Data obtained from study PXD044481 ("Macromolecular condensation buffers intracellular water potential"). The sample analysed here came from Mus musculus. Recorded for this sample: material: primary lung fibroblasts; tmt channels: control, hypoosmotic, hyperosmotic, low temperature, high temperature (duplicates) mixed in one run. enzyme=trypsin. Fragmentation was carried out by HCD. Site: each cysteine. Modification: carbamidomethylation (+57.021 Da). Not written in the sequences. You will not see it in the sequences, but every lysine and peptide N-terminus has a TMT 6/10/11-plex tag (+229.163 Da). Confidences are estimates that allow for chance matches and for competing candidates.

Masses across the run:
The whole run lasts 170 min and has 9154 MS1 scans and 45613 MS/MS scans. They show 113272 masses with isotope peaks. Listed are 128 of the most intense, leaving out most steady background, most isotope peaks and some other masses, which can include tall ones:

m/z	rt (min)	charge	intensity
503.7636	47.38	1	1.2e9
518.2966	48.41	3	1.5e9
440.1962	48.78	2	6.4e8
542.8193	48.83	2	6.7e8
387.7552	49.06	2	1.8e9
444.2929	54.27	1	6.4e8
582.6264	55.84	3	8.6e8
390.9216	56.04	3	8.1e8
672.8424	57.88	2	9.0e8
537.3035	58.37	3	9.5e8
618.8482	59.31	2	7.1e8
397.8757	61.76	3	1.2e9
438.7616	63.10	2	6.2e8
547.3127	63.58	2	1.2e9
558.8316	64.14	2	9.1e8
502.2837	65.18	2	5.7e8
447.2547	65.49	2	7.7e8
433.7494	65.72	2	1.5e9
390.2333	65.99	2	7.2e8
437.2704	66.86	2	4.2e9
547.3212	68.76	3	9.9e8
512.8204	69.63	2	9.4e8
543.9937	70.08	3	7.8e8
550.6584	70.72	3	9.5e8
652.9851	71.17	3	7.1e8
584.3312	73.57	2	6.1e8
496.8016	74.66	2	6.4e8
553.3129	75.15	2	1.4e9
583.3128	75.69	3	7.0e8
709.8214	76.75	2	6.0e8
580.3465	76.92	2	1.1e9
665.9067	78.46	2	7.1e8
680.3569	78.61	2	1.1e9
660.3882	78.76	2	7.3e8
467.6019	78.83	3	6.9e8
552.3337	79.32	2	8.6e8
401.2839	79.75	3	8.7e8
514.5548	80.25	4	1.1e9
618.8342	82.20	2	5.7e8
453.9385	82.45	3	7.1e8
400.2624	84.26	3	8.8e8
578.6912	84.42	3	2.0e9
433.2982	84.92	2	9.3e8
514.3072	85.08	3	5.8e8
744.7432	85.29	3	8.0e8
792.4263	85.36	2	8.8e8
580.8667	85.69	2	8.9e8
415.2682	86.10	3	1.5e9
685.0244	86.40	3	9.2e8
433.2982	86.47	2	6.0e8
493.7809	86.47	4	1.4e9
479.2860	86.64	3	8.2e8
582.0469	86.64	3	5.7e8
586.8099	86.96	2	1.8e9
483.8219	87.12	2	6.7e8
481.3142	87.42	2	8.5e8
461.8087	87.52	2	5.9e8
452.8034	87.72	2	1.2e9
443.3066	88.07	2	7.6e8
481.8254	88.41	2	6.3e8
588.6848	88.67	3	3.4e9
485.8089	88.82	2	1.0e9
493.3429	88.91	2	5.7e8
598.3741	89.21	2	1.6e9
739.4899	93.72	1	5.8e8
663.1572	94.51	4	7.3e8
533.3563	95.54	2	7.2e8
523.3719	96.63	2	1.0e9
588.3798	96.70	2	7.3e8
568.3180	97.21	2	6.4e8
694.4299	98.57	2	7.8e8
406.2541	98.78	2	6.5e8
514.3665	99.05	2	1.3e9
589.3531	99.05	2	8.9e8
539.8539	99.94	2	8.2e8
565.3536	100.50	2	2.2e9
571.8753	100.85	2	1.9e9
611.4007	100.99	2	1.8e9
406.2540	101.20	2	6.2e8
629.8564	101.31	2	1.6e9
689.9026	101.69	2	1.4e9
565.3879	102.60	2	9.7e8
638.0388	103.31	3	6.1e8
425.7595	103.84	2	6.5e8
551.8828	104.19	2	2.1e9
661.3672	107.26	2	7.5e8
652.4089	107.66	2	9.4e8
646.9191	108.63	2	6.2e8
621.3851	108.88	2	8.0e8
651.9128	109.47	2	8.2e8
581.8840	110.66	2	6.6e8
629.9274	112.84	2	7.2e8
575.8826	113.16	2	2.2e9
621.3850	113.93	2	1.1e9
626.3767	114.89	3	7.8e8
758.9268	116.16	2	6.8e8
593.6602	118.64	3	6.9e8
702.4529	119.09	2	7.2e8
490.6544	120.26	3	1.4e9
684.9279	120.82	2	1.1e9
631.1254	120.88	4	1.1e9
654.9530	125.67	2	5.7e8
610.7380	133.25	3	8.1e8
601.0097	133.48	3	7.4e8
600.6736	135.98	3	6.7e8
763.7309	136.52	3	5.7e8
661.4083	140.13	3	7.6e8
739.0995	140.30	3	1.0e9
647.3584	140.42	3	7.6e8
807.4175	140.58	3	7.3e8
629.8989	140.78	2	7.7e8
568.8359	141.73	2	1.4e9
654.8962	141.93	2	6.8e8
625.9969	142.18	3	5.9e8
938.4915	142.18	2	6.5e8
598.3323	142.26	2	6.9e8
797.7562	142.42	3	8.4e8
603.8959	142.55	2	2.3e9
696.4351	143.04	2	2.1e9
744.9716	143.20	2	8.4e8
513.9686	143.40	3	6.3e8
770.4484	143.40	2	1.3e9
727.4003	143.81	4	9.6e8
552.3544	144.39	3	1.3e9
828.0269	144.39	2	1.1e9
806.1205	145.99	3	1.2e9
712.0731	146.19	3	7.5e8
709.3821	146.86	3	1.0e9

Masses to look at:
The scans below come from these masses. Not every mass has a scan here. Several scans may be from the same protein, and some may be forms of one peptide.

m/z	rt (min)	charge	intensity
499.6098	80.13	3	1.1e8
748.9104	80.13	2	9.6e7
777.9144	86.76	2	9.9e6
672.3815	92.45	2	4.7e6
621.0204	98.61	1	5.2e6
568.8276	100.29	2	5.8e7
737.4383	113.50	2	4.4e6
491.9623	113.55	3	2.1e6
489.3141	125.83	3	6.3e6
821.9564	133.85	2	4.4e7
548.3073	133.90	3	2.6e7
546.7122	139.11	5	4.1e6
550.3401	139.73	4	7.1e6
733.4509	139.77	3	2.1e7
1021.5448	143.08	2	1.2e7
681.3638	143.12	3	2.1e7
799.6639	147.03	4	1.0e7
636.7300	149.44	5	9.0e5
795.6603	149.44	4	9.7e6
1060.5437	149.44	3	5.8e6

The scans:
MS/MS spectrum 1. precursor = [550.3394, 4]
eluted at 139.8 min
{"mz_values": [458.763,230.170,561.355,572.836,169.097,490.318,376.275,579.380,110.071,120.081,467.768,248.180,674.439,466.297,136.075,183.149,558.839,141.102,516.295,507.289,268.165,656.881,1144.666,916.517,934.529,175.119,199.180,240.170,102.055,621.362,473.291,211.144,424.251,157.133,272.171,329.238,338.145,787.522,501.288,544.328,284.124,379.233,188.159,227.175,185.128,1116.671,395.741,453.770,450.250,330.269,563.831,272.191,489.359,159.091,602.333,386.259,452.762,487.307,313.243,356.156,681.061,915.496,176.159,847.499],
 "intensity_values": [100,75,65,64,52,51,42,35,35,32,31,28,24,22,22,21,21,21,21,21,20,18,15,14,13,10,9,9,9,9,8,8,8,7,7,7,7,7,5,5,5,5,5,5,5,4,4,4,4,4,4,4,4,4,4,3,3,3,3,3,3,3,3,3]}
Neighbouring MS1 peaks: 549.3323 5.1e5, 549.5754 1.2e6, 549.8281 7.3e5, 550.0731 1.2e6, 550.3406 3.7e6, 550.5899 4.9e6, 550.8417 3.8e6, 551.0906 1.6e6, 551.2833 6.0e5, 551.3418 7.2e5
Fragment annotation:
376.275 y1
490.318 y2
561.355 y3
674.439 y4
787.522 y5
329.238 b1
466.297 b2
579.380 b3
395.741 b5++
847.499 b6
424.251 b6++
934.529 b7
467.768 b7++
516.295 b8++
1144.666 b9
572.836 b9++
621.362 b10++
656.881 b11++
473.291 y2-NH3
544.328 y3-NH3
916.517 b7-H2O
458.763 b7-H2O++
507.289 b8-H2O++
563.831 b9-H2O++
1116.671 a9
141.102 internal PA-CO
157.133 internal LA-CO
169.097 internal PA
183.149 internal LP-CO
185.128 internal LA
199.180 internal LL-CO
211.144 internal LP
227.175 internal LL
268.165 internal PAV
356.156 internal PNGS
379.233 internal PIPA
110.071 imm H
230.170 whole tag
Putative IDs:
- VHLPNGSPIPAVLLANK - near certain, 99%
From: Ras-related protein Rab-32 (Rab32, Q9CZE3)

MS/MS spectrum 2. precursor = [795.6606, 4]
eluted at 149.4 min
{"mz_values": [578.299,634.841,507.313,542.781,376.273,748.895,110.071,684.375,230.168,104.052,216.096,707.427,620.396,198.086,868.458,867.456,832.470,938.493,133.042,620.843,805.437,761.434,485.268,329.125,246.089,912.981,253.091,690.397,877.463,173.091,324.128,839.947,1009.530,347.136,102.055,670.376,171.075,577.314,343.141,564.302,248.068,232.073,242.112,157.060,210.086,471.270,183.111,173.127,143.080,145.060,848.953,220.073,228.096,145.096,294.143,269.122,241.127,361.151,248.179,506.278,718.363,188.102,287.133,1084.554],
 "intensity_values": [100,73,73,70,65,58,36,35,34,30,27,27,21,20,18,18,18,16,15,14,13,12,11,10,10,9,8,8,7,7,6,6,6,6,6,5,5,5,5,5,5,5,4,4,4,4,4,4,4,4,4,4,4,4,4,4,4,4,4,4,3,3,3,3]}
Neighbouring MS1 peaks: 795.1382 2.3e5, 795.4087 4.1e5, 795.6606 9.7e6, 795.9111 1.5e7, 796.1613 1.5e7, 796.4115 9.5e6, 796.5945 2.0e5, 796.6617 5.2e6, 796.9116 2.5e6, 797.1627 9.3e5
Fragment annotation:
376.273 y1
507.313 y2
620.396 y3
707.427 y4
867.456 y5
938.493 y6
1009.530 y7
506.278 b2
577.314 b3
690.397 b4
761.434 b5
832.470 b6
485.268 b7++
1084.554 b8
542.781 b8++
578.299 b9++
634.841 b10++
684.375 b11++
748.895 b12++
805.437 b13++
848.953 b14++
877.463 b15++
912.981 b16++
839.947 b14-H2O++
868.458 b15-H2O++
143.080 internal AA
145.060 internal SG
145.096 internal TA-CO
173.091 internal TA
188.102 internal NT-CO
198.086 internal NT-H2O
216.096 internal NT
220.073 internal CS-CO
232.073 internal AC
246.089 internal MN
248.068 internal CS
253.091 internal HD
269.122 internal NTA-H2O
287.133 internal NTA
324.128 internal AHD
329.125 internal MNT-H2O
343.141 internal CSL-H2O
347.136 internal MNT
361.151 internal CSL
102.055 imm E
104.052 imm M
110.071 imm H
133.042 imm C(cam)
230.168 whole tag
Putative IDs:
- FEALAAHDALVELSGAMNTAACSLMK - near certain, 99%
From: Fumarate hydratase, mitochondrial (Fh, P97807)

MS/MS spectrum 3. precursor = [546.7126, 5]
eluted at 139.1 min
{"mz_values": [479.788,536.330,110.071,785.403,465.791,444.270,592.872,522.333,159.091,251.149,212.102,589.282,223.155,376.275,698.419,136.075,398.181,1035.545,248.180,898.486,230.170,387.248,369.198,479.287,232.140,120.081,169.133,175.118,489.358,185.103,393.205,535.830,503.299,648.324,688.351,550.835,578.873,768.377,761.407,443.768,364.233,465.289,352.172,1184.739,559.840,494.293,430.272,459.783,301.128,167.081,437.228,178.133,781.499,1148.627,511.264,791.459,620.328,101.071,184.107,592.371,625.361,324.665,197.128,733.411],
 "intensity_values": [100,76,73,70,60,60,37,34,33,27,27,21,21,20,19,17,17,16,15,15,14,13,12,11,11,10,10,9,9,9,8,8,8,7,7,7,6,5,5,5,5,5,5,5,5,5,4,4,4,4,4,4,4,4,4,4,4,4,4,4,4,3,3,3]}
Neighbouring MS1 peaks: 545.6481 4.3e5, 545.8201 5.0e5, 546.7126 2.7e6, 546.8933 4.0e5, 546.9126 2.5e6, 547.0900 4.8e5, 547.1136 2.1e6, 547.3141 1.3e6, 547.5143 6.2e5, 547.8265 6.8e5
Fragment annotation:
175.118 y1
232.140 y2
369.198 y3
185.103 y3++
589.282 y5
688.351 y6
785.403 y7
393.205 y7++
898.486 y8
1035.545 y9
1148.627 y10
387.248 b3++
444.270 b4++
479.788 b5++
536.330 b6++
1184.739 b7
592.872 b7++
698.419 b9++
791.459 b10++
352.172 y3-NH3
768.377 y7-NH3
169.133 internal PV-CO
184.107 internal PN-CO
197.128 internal PV
212.102 internal PN
223.155 internal LH-CO
251.149 internal LH
301.128 internal NW
364.233 internal LHL
398.181 internal PNW
437.228 internal WLH
511.264 internal LPNW
648.324 internal PNWLH
761.407 internal PNWLHL
110.071 imm H
136.075 imm Y
159.091 imm W
230.170 whole tag
Putative IDs:
- GKENALLPNWLHLPVGYHGR - near certain, 99%
From: Fumarylacetoacetase (Fah, P35505)

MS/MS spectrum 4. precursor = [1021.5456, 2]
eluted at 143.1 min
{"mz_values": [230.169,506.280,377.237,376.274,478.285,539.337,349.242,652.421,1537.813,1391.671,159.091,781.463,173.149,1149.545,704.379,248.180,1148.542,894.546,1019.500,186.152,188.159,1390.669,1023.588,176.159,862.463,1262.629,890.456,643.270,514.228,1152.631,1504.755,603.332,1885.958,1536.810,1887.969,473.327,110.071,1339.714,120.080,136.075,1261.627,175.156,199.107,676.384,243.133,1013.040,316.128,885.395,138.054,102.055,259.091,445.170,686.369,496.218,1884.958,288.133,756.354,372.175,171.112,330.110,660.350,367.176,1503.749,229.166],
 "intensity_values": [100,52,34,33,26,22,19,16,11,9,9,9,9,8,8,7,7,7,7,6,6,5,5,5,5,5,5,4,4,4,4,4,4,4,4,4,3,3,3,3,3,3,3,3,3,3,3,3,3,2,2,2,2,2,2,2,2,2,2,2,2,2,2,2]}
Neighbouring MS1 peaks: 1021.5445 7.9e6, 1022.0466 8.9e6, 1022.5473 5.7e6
Fragment annotation:
376.274 y1
539.337 y2
652.421 y3
781.463 y4
894.546 y5
1023.588 y6
1152.631 y7
1536.810 y10
377.237 b1
506.280 b2
603.332 b3
704.379 b4
890.456 b5
1019.500 b6
1148.542 b7
1261.627 b8
1390.669 b9
1503.749 b10
686.369 b4-H2O
349.242 a1
478.285 a2
676.384 a4
862.463 a5
1013.040 prec-NH3++
171.112 internal PT-CO
199.107 internal PT
243.133 internal EL
259.091 internal EE
288.133 internal TW
316.128 internal WE
372.175 internal EEL
445.170 internal WEE
514.228 internal EPTW
643.270 internal PTWEE
756.354 internal PTWEEL
102.055 imm E
120.080 imm F
136.075 imm Y
159.091 imm W
230.169 whole tag
1149.545 b7 iso1
1262.629 b8 iso1
Putative IDs:
- FEPTWEELELYK - near certain, 99%
From: GDP-fucose protein O-fucosyltransferase 2 (Pofut2, Q8VHI3)

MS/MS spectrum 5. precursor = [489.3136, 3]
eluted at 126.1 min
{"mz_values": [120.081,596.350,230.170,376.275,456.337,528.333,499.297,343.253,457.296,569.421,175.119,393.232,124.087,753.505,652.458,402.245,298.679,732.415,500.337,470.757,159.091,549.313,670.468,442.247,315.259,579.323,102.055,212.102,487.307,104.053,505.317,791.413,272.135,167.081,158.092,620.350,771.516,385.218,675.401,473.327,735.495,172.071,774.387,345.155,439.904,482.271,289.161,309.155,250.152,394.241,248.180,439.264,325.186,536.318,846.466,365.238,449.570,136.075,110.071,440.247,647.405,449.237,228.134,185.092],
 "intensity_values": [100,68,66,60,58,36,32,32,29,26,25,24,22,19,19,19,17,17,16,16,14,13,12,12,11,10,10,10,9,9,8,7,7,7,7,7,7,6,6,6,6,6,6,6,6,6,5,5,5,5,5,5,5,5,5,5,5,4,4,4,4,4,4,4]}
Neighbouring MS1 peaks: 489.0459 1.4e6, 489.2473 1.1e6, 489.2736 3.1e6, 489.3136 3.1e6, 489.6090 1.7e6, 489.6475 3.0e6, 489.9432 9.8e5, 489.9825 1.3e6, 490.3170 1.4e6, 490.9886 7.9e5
Fragment annotation:
175.119 y1
402.245 y3
499.297 y4
250.152 y4++
596.350 y5
298.679 y5++
343.253 b1
456.337 b2
569.421 b3
670.468 b4
771.516 b5
158.092 y1-NH3
385.218 y3-NH3
482.271 y4-NH3
579.323 y5-NH3
652.458 b4-H2O
753.505 b5-H2O
315.259 a1
309.155 internal PPN
325.186 internal PNL
230.170 whole tag
Putative IDs:
- ILITTVPPNLR - near certain, 98%
From: Interleukin enhancer-binding factor 2 (Ilf2, Q9CXY6)
Further peaks fit a co-eluting peptide: LNAFGNAFLNR [z=3] - y2 289.161, b2 457.296, b3 528.333, y4 549.313, y5 620.350, b4 675.401, y7 791.413, b6 846.466

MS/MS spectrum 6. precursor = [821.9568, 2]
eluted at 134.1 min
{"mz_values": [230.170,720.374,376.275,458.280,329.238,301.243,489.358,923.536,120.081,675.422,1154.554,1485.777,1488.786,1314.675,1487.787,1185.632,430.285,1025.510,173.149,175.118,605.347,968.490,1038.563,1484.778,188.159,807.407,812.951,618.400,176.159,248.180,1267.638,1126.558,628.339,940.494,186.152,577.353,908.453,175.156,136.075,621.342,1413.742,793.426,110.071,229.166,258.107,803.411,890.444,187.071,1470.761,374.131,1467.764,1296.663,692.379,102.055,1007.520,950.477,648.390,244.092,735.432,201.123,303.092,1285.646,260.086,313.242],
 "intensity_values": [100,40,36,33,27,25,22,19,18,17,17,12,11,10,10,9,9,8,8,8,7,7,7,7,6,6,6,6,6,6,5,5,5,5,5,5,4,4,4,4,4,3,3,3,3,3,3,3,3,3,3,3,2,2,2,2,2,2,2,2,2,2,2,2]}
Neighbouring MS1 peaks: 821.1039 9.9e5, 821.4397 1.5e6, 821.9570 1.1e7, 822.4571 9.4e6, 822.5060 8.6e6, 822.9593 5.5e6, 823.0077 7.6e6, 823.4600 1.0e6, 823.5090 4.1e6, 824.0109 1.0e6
Fragment annotation:
376.275 y1
489.358 y2
618.400 y3
675.422 y4
923.536 y6
1038.563 y7
1185.632 y8
1314.675 y9
329.238 b1
458.280 b2
605.347 b3
720.374 b4
968.490 b6
1025.510 b7
1154.554 b8
1267.638 b9
1296.663 y9-H2O
803.411 b5-H2O
950.477 b6-H2O
301.243 a1
430.285 a2
577.353 a3
692.379 a4
940.494 a6
1126.558 a8
812.951 prec-H2O++
187.071 internal GE
102.055 imm E
120.081 imm F
230.170 whole tag
Putative IDs:
- VEFDTFGELK - near certain, 99%
From: Fumarate hydratase, mitochondrial (Fh, P97807)

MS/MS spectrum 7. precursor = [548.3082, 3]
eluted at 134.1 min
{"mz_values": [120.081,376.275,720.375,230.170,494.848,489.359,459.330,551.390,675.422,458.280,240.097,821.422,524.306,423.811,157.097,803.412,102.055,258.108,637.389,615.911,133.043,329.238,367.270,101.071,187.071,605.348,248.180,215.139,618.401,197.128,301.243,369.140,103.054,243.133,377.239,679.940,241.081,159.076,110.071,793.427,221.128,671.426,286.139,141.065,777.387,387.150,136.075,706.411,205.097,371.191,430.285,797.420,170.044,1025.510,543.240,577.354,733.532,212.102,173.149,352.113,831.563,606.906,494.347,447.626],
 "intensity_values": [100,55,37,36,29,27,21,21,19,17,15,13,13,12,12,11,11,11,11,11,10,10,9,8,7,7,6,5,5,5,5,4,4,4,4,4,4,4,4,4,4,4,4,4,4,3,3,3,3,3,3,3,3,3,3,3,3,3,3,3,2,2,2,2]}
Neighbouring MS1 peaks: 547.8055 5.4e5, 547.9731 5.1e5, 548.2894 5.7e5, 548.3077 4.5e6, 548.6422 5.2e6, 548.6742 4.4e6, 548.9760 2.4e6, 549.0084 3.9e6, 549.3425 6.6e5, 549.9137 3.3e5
The same neutral mass as scan 6, at another charge and at about the same time. Recurring here: that scan's b2, b3, b4, b7, y1, y2, y3 and y4.
Fragment annotation:
376.275 y1
489.359 y2
618.401 y3
675.422 y4
329.238 b1
458.280 b2
605.348 b3
720.375 b4
821.422 b5
1025.510 b7
803.412 b5-H2O
301.243 a1
430.285 a2
577.354 a3
793.427 a5
159.076 internal GE-CO
187.071 internal GE
205.097 internal FG
215.139 internal EL-CO
243.133 internal EL
102.055 imm E
120.081 imm F
230.170 whole tag
Putative IDs:
- VEFDTFGELK - near certain, 99%
From: Fumarate hydratase, mitochondrial (Fh, P97807)

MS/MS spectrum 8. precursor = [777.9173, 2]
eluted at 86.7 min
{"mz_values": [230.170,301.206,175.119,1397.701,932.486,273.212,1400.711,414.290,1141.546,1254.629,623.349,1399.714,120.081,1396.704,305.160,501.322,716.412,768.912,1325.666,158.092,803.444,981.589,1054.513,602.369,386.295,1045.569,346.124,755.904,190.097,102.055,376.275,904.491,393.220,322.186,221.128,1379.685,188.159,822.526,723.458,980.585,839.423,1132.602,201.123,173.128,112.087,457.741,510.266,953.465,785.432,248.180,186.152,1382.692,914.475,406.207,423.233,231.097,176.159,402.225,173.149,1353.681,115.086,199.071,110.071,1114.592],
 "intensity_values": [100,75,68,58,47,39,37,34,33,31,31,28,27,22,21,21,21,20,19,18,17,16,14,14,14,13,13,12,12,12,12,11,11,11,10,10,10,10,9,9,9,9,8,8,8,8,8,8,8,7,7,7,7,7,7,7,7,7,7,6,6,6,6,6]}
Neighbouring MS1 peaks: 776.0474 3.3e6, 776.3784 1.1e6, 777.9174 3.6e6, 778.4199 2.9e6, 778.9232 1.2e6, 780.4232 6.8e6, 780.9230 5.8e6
Fragment annotation:
175.119 y1
322.186 y2
423.233 y3
510.266 y4
623.349 y5
839.423 y7
953.465 y8
1054.513 y9
1141.546 y10
1254.629 y11
301.206 b1
414.290 b2
501.322 b3
602.369 b4
716.412 b5
803.444 b6
932.486 b7
1045.569 b8
1132.602 b9
158.092 y1-NH3
305.160 y2-NH3
406.207 y3-NH3
785.432 b6-H2O
914.475 b7-H2O
1114.592 b9-H2O
273.212 a1
386.295 a2
904.491 a7
768.912 prec-H2O++
173.128 internal LS-CO
201.123 internal LS
102.055 imm E
112.087 imm R-NH3
120.081 imm F
230.170 whole tag
Putative IDs:
- ALSTNSELSTFR - near certain, 99%
From: Collectin-12 (Colec12, Q8K4Q8)

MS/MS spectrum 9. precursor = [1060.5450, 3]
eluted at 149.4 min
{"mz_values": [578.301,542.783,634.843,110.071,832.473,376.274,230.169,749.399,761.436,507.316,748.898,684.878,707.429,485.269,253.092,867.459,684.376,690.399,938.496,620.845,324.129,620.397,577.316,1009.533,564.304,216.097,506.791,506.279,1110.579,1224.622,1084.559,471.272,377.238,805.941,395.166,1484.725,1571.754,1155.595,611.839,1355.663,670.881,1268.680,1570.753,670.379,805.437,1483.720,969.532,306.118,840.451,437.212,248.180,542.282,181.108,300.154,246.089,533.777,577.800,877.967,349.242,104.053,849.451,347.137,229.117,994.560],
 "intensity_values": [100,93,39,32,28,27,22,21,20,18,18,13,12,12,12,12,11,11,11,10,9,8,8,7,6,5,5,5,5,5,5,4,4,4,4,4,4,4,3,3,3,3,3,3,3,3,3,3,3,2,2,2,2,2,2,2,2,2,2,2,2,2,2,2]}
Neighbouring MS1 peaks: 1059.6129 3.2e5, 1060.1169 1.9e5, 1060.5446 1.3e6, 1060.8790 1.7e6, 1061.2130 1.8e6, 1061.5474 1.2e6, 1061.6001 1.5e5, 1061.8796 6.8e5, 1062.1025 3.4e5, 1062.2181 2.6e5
Same neutral mass as scan 2, at another charge and at about the same time. Shared peaks include that scan's b13++, y1, y2, y3, y4, y5, y6 and y7.
Fragment annotation:
376.274 y1
507.316 y2
620.397 y3
707.429 y4
867.459 y5
938.496 y6
1009.533 y7
1110.579 y8
1224.622 y9
1355.663 y10
1483.720 y12
1570.753 y13
377.238 b1
506.279 b2
577.316 b3
690.399 b4
761.436 b5
832.473 b6
969.532 b7
485.269 b7++
1084.559 b8
542.783 b8++
1155.595 b9
578.301 b9++
1268.680 b10
634.843 b10++
684.376 b11++
748.898 b12++
805.437 b13++
849.451 y5-H2O
533.777 b8-H2O++
349.242 a1
216.097 internal NT
229.117 internal VE
246.089 internal MN
253.092 internal HD
300.154 internal DAL
324.129 internal AHD
347.137 internal MNT
395.166 internal AAHD
437.212 internal HDAL
104.053 imm M
110.071 imm H
230.169 whole tag
684.878 b11++ iso1
749.399 b12++ iso1
805.941 b13++ iso1
1484.725 y12 iso1
1571.754 y13 iso1
Putative IDs:
- FEALAAHDALVELSGAMNTAACSLMK - near certain, 99%
From: Fumarate hydratase, mitochondrial (Fh, P97807)

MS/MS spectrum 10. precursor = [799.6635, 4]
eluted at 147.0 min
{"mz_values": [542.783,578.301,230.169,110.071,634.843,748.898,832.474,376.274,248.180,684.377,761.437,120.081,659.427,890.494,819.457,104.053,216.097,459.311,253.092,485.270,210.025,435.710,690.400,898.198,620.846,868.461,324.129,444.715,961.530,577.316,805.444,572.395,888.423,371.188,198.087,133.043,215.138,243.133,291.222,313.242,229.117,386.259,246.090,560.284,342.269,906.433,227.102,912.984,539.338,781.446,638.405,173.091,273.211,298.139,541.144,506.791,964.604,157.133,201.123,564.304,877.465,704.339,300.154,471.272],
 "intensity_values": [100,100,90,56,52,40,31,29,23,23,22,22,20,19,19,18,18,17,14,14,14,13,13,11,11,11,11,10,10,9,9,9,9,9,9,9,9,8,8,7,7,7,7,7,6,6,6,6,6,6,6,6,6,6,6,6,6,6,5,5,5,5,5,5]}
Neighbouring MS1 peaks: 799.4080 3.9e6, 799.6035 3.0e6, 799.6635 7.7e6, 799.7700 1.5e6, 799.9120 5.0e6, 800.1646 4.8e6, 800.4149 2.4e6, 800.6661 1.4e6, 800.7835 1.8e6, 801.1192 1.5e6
Relative to scan 2, the neutral mass is about 16.01 Da heavier. Shared peaks include scan 2's b9++, b10++, b11++, b12++, b13++, b15++, b16++ and y1.
Fragment annotation:
376.274 y1
577.316 b3
690.400 b4
761.437 b5
832.474 b6
485.270 b7++
542.783 b8++
578.301 b9++
634.843 b10++
684.377 b11++
748.898 b12++
805.444 b13++
877.465 b15++
912.984 b16++
459.311 y2-CH4SO
572.395 y3-CH4SO
659.427 y4-CH4SO
819.457 y5-CH4SO
890.494 y6-CH4SO
961.530 y7-CH4SO
906.433 y15-NH3++
868.461 b15-H2O++
173.091 internal TA
198.087 internal NT-H2O
201.123 internal LS
215.138 internal EL-CO
216.097 internal NT
229.117 internal VE
243.133 internal EL
246.090 internal MN
253.092 internal HD
300.154 internal DAL
324.129 internal AHD
104.053 imm M
110.071 imm H
120.081 imm F
133.043 imm C(cam)
230.169 whole tag
Putative IDs:
- FEALAAHDALVELSGAMNTAACSLM[Oxidation]K - likely, 70%
- FEALAAHDALVELSGAM[Oxidation]NTAACSLMK - long shot, 25%
From: Fumarate hydratase, mitochondrial (Fh, P97807)

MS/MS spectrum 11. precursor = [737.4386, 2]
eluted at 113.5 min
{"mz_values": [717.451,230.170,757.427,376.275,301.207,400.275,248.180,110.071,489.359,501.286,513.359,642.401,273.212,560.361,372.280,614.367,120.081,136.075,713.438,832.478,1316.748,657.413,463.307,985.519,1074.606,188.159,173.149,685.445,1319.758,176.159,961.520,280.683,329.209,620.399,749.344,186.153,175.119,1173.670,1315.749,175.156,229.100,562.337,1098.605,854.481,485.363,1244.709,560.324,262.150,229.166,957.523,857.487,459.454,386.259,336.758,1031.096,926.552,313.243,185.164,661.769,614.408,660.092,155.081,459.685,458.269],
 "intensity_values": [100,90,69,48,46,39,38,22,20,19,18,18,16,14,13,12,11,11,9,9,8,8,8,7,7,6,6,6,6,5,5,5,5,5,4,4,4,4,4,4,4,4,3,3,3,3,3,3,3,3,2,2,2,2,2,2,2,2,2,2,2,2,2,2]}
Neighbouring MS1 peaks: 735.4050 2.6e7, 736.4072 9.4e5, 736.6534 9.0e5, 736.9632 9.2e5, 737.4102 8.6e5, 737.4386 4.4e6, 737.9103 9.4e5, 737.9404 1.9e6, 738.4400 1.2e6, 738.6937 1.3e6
Fragment annotation:
376.275 y1
489.359 y2
620.399 y3
717.451 y4
832.478 y5
961.520 y6
1074.606 y7
1173.670 y8
301.207 b1
400.275 b2
513.359 b3
642.401 b4
757.427 b5
854.481 b6
985.519 b7
1098.605 b8
273.212 a1
372.280 a2
485.363 a3
614.408 a4
957.523 a7
229.100 internal PM
230.170 whole tag
Putative IDs:
- AVLEDPMLK - near certain, 99%
From: Phosphatidylinositol 3-kinase catalytic subunit type 3 (Pik3c3, Q6PF93)

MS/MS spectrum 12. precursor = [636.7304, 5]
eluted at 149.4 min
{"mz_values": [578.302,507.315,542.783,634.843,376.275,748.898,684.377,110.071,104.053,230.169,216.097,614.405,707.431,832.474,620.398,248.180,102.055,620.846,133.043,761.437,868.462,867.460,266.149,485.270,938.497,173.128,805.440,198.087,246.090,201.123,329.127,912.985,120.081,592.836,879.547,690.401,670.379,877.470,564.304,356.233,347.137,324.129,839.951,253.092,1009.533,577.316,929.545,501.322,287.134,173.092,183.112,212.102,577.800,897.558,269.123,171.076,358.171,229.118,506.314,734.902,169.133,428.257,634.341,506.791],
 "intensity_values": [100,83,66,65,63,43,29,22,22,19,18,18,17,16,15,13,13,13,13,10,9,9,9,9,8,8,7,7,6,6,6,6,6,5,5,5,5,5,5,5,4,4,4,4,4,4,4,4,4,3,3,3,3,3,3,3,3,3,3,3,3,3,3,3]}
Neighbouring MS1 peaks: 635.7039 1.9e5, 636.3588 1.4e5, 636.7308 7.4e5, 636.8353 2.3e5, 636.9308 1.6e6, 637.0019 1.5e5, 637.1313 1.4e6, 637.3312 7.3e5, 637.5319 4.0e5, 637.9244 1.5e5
Same neutral mass as scan 2, at another charge and at about the same time. The peaks in common include scan 2's b16++, y1, y2, y3, y4, y5, y6 and y7.
Fragment annotation:
376.275 y1
507.315 y2
620.398 y3
707.431 y4
867.460 y5
938.497 y6
1009.533 y7
577.316 b3
690.401 b4
761.437 b5
832.474 b6
485.270 b7++
542.783 b8++
578.302 b9++
634.843 b10++
684.377 b11++
748.898 b12++
805.440 b13++
877.470 b15++
912.985 b16++
839.951 b14-H2O++
868.462 b15-H2O++
173.092 internal TA
173.128 internal LS-CO
183.112 internal LS-H2O
198.087 internal NT-H2O
201.123 internal LS
216.097 internal NT
229.118 internal VE
246.090 internal MN
253.092 internal HD
269.123 internal NTA-H2O
287.134 internal NTA
324.129 internal AHD
329.127 internal MNT-H2O
347.137 internal MNT
358.171 internal NTAA
102.055 imm E
104.053 imm M
110.071 imm H
120.081 imm F
133.043 imm C(cam)
230.169 whole tag
Putative IDs:
- FEALAAHDALVELSGAMNTAACSLMK - near certain, 99%
From: Fumarate hydratase, mitochondrial (Fh, P97807)

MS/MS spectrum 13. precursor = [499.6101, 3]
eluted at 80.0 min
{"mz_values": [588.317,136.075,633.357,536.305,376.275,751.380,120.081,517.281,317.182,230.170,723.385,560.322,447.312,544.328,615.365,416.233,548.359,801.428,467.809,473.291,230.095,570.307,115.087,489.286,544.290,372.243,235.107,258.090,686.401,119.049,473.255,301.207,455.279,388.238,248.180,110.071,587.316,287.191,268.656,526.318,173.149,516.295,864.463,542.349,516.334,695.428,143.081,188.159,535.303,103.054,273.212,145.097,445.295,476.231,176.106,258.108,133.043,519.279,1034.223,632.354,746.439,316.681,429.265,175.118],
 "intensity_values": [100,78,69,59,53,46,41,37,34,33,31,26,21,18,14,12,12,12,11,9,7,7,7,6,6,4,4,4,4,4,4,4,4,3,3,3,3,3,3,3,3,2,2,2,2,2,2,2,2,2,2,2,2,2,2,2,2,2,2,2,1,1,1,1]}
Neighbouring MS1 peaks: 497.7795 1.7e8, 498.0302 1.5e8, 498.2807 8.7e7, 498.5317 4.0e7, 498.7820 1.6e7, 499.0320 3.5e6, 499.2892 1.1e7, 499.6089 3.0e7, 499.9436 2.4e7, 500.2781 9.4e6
Fragment annotation:
376.275 y1
536.305 y2
268.656 y2++
633.357 y3
317.182 y3++
746.439 y4
287.191 b1
416.233 b2
517.281 b3
588.317 b4
751.380 b5
864.463 b6
519.279 y2-NH3
570.307 b4-H2O
388.238 a2
489.286 a3
560.322 a4
723.385 a5
230.095 internal PC-CO
235.107 internal AY
258.090 internal PC
133.043 imm C(cam)
136.075 imm Y
230.170 whole tag
Putative IDs:
- GETAYLPCK - near certain, 99%
From: Coxsackievirus and adenovirus receptor homolog (Cxadr, P97792)
Further peaks fit a co-eluting peptide: AATAAADFTAK [z=3] - b2 372.243, y2 447.312, b3 473.291, b4 544.328, y3 548.359, b5 615.365, b6 686.401, y4 695.428, b7 801.428

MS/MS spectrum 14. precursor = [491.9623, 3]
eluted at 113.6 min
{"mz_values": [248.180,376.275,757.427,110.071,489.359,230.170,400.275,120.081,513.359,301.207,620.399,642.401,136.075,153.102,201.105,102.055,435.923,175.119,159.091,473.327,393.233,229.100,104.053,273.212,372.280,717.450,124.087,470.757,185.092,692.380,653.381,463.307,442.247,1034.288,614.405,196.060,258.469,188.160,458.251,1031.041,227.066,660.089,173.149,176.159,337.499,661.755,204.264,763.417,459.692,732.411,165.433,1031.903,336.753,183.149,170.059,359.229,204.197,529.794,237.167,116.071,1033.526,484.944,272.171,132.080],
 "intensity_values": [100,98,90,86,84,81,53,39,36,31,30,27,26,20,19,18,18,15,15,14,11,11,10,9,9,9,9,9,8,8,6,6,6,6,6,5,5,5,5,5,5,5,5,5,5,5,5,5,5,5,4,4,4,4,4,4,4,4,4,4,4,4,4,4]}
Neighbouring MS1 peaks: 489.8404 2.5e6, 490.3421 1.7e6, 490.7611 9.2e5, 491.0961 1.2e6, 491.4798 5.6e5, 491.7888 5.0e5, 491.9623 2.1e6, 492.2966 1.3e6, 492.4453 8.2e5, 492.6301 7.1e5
Same neutral mass as scan 11, at another charge and at about the same time. Shared peaks include scan 11's b2, b3, b4, b5, y1, y2, y3 and y4.
Fragment annotation:
376.275 y1
489.359 y2
620.399 y3
717.450 y4
359.229 y4++
301.207 b1
400.275 b2
513.359 b3
642.401 b4
757.427 b5
273.212 a1
372.280 a2
614.405 a4
201.105 internal PM-CO
229.100 internal PM
102.055 imm E
104.053 imm M
230.170 whole tag
Putative IDs:
- AVLEDPMLK - near certain, 99%
From: Phosphatidylinositol 3-kinase catalytic subunit type 3 (Pik3c3, Q6PF93)

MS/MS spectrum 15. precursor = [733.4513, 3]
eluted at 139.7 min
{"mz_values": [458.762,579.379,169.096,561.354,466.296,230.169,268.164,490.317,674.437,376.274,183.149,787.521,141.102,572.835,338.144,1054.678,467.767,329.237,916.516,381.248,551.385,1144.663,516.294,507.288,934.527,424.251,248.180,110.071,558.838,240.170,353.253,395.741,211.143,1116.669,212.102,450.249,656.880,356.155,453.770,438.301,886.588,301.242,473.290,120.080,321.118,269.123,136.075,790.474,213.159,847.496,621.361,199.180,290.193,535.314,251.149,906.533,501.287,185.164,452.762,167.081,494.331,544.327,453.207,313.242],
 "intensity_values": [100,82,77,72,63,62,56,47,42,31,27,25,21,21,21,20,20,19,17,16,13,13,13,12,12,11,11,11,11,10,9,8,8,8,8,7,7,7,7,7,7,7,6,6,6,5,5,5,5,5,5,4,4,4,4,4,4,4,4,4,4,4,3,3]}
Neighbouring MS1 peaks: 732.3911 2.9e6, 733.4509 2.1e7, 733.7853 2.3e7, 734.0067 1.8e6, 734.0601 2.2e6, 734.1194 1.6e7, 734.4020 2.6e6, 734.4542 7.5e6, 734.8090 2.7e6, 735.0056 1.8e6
The same neutral mass as scan 1, at another charge and at about the same time. Shared peaks include scan 1's b9++, b10++, b11++, y1, y2, y3, y4 and y5.
Fragment annotation:
376.274 y1
490.317 y2
561.354 y3
674.437 y4
787.521 y5
886.588 y6
1054.678 y8
329.237 b1
466.296 b2
579.379 b3
290.193 b3++
790.474 b5
395.741 b5++
847.496 b6
424.251 b6++
934.527 b7
467.767 b7++
516.294 b8++
1144.663 b9
572.835 b9++
621.361 b10++
656.880 b11++
473.290 y2-NH3
544.327 y3-NH3
916.516 b7-H2O
458.762 b7-H2O++
507.288 b8-H2O++
301.242 a1
438.301 a2
551.385 a3
906.533 a7
1116.669 a9
141.102 internal PA-CO
169.096 internal PA
183.149 internal LP-CO
185.164 internal VL-CO
211.143 internal LP
212.102 internal PN
213.159 internal VL
251.149 internal HL
268.164 internal PAV
269.123 internal PNG
356.155 internal PNGS
381.248 internal IPAV
453.207 internal PNGSP
494.331 internal PAVLL
110.071 imm H
230.169 whole tag
Putative IDs:
- VHLPNGSPIPAVLLANK - near certain, 99%
From: Ras-related protein Rab-32 (Rab32, Q9CZE3)

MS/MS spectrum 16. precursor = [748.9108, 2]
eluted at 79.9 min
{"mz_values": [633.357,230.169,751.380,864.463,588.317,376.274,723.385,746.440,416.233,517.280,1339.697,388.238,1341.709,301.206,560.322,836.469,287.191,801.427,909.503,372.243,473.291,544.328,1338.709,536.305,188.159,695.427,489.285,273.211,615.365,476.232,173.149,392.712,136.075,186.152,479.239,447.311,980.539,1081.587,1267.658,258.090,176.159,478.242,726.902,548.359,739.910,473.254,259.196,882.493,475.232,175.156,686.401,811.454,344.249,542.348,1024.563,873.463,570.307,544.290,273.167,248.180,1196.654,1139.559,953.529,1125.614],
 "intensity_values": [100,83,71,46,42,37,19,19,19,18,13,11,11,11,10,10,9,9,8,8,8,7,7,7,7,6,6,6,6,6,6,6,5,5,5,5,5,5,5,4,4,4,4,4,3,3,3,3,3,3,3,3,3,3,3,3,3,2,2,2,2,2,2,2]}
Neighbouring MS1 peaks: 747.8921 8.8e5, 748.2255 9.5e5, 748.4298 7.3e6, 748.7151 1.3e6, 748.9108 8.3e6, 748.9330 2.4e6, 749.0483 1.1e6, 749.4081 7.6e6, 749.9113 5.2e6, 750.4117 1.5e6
The same neutral mass as scan 13, at another charge and at about the same time. Recurring here: scan 13's b3, b4, b5, b6, y1, y2, y3 and y4.
Fragment annotation:
376.274 y1
536.305 y2
633.357 y3
746.440 y4
909.503 y5
980.539 y6
1081.587 y7
287.191 b1
416.233 b2
517.280 b3
588.317 b4
751.380 b5
864.463 b6
570.307 b4-H2O
259.196 a1
388.238 a2
489.285 a3
560.322 a4
723.385 a5
836.469 a6
739.910 prec-H2O++
258.090 internal PC
136.075 imm Y
230.169 whole tag
Putative IDs:
- GETAYLPCK - near certain, 99%
From: Coxsackievirus and adenovirus receptor homolog (Cxadr, P97792)

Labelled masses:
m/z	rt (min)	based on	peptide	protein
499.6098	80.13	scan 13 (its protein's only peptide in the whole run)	GETAYLPCK	Cxadr (rests on one peptide)
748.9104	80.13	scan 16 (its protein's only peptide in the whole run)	GETAYLPCK	Cxadr (rests on one peptide)
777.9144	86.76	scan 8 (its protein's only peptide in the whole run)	ALSTNSELSTFR	Colec12 (rests on one peptide)
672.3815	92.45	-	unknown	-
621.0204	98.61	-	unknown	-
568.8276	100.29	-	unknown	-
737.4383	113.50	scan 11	AVLEDPMLK	Pik3c3
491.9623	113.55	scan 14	AVLEDPMLK	Pik3c3
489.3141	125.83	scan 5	ILITTVPPNLR	Ilf2
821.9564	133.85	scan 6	VEFDTFGELK	Fh
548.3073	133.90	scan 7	VEFDTFGELK	Fh
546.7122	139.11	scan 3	GKENALLPNWLHLPVGYHGR	Fah
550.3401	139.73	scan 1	VHLPNGSPIPAVLLANK	Rab32
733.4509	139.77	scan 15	VHLPNGSPIPAVLLANK	Rab32
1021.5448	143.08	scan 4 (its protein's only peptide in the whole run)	FEPTWEELELYK	Pofut2 (rests on one peptide)
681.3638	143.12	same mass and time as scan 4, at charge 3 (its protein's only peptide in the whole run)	FEPTWEELELYK	Pofut2 (rests on one peptide)
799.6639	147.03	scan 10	FEALAAHDALVELSGAMNTAACSLM[Oxidation]K (site uncertain)	Fh
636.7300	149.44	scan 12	FEALAAHDALVELSGAMNTAACSLMK	Fh
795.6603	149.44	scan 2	FEALAAHDALVELSGAMNTAACSLMK	Fh
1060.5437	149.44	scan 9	FEALAAHDALVELSGAMNTAACSLMK	Fh

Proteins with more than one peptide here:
- Scans 2, 6, 7, 9, 10 and 12: 2 peptides of Fumarate hydratase, mitochondrial (Fh, P97807). These scans cover residues 49-58 and 309-334 of its 507 residues.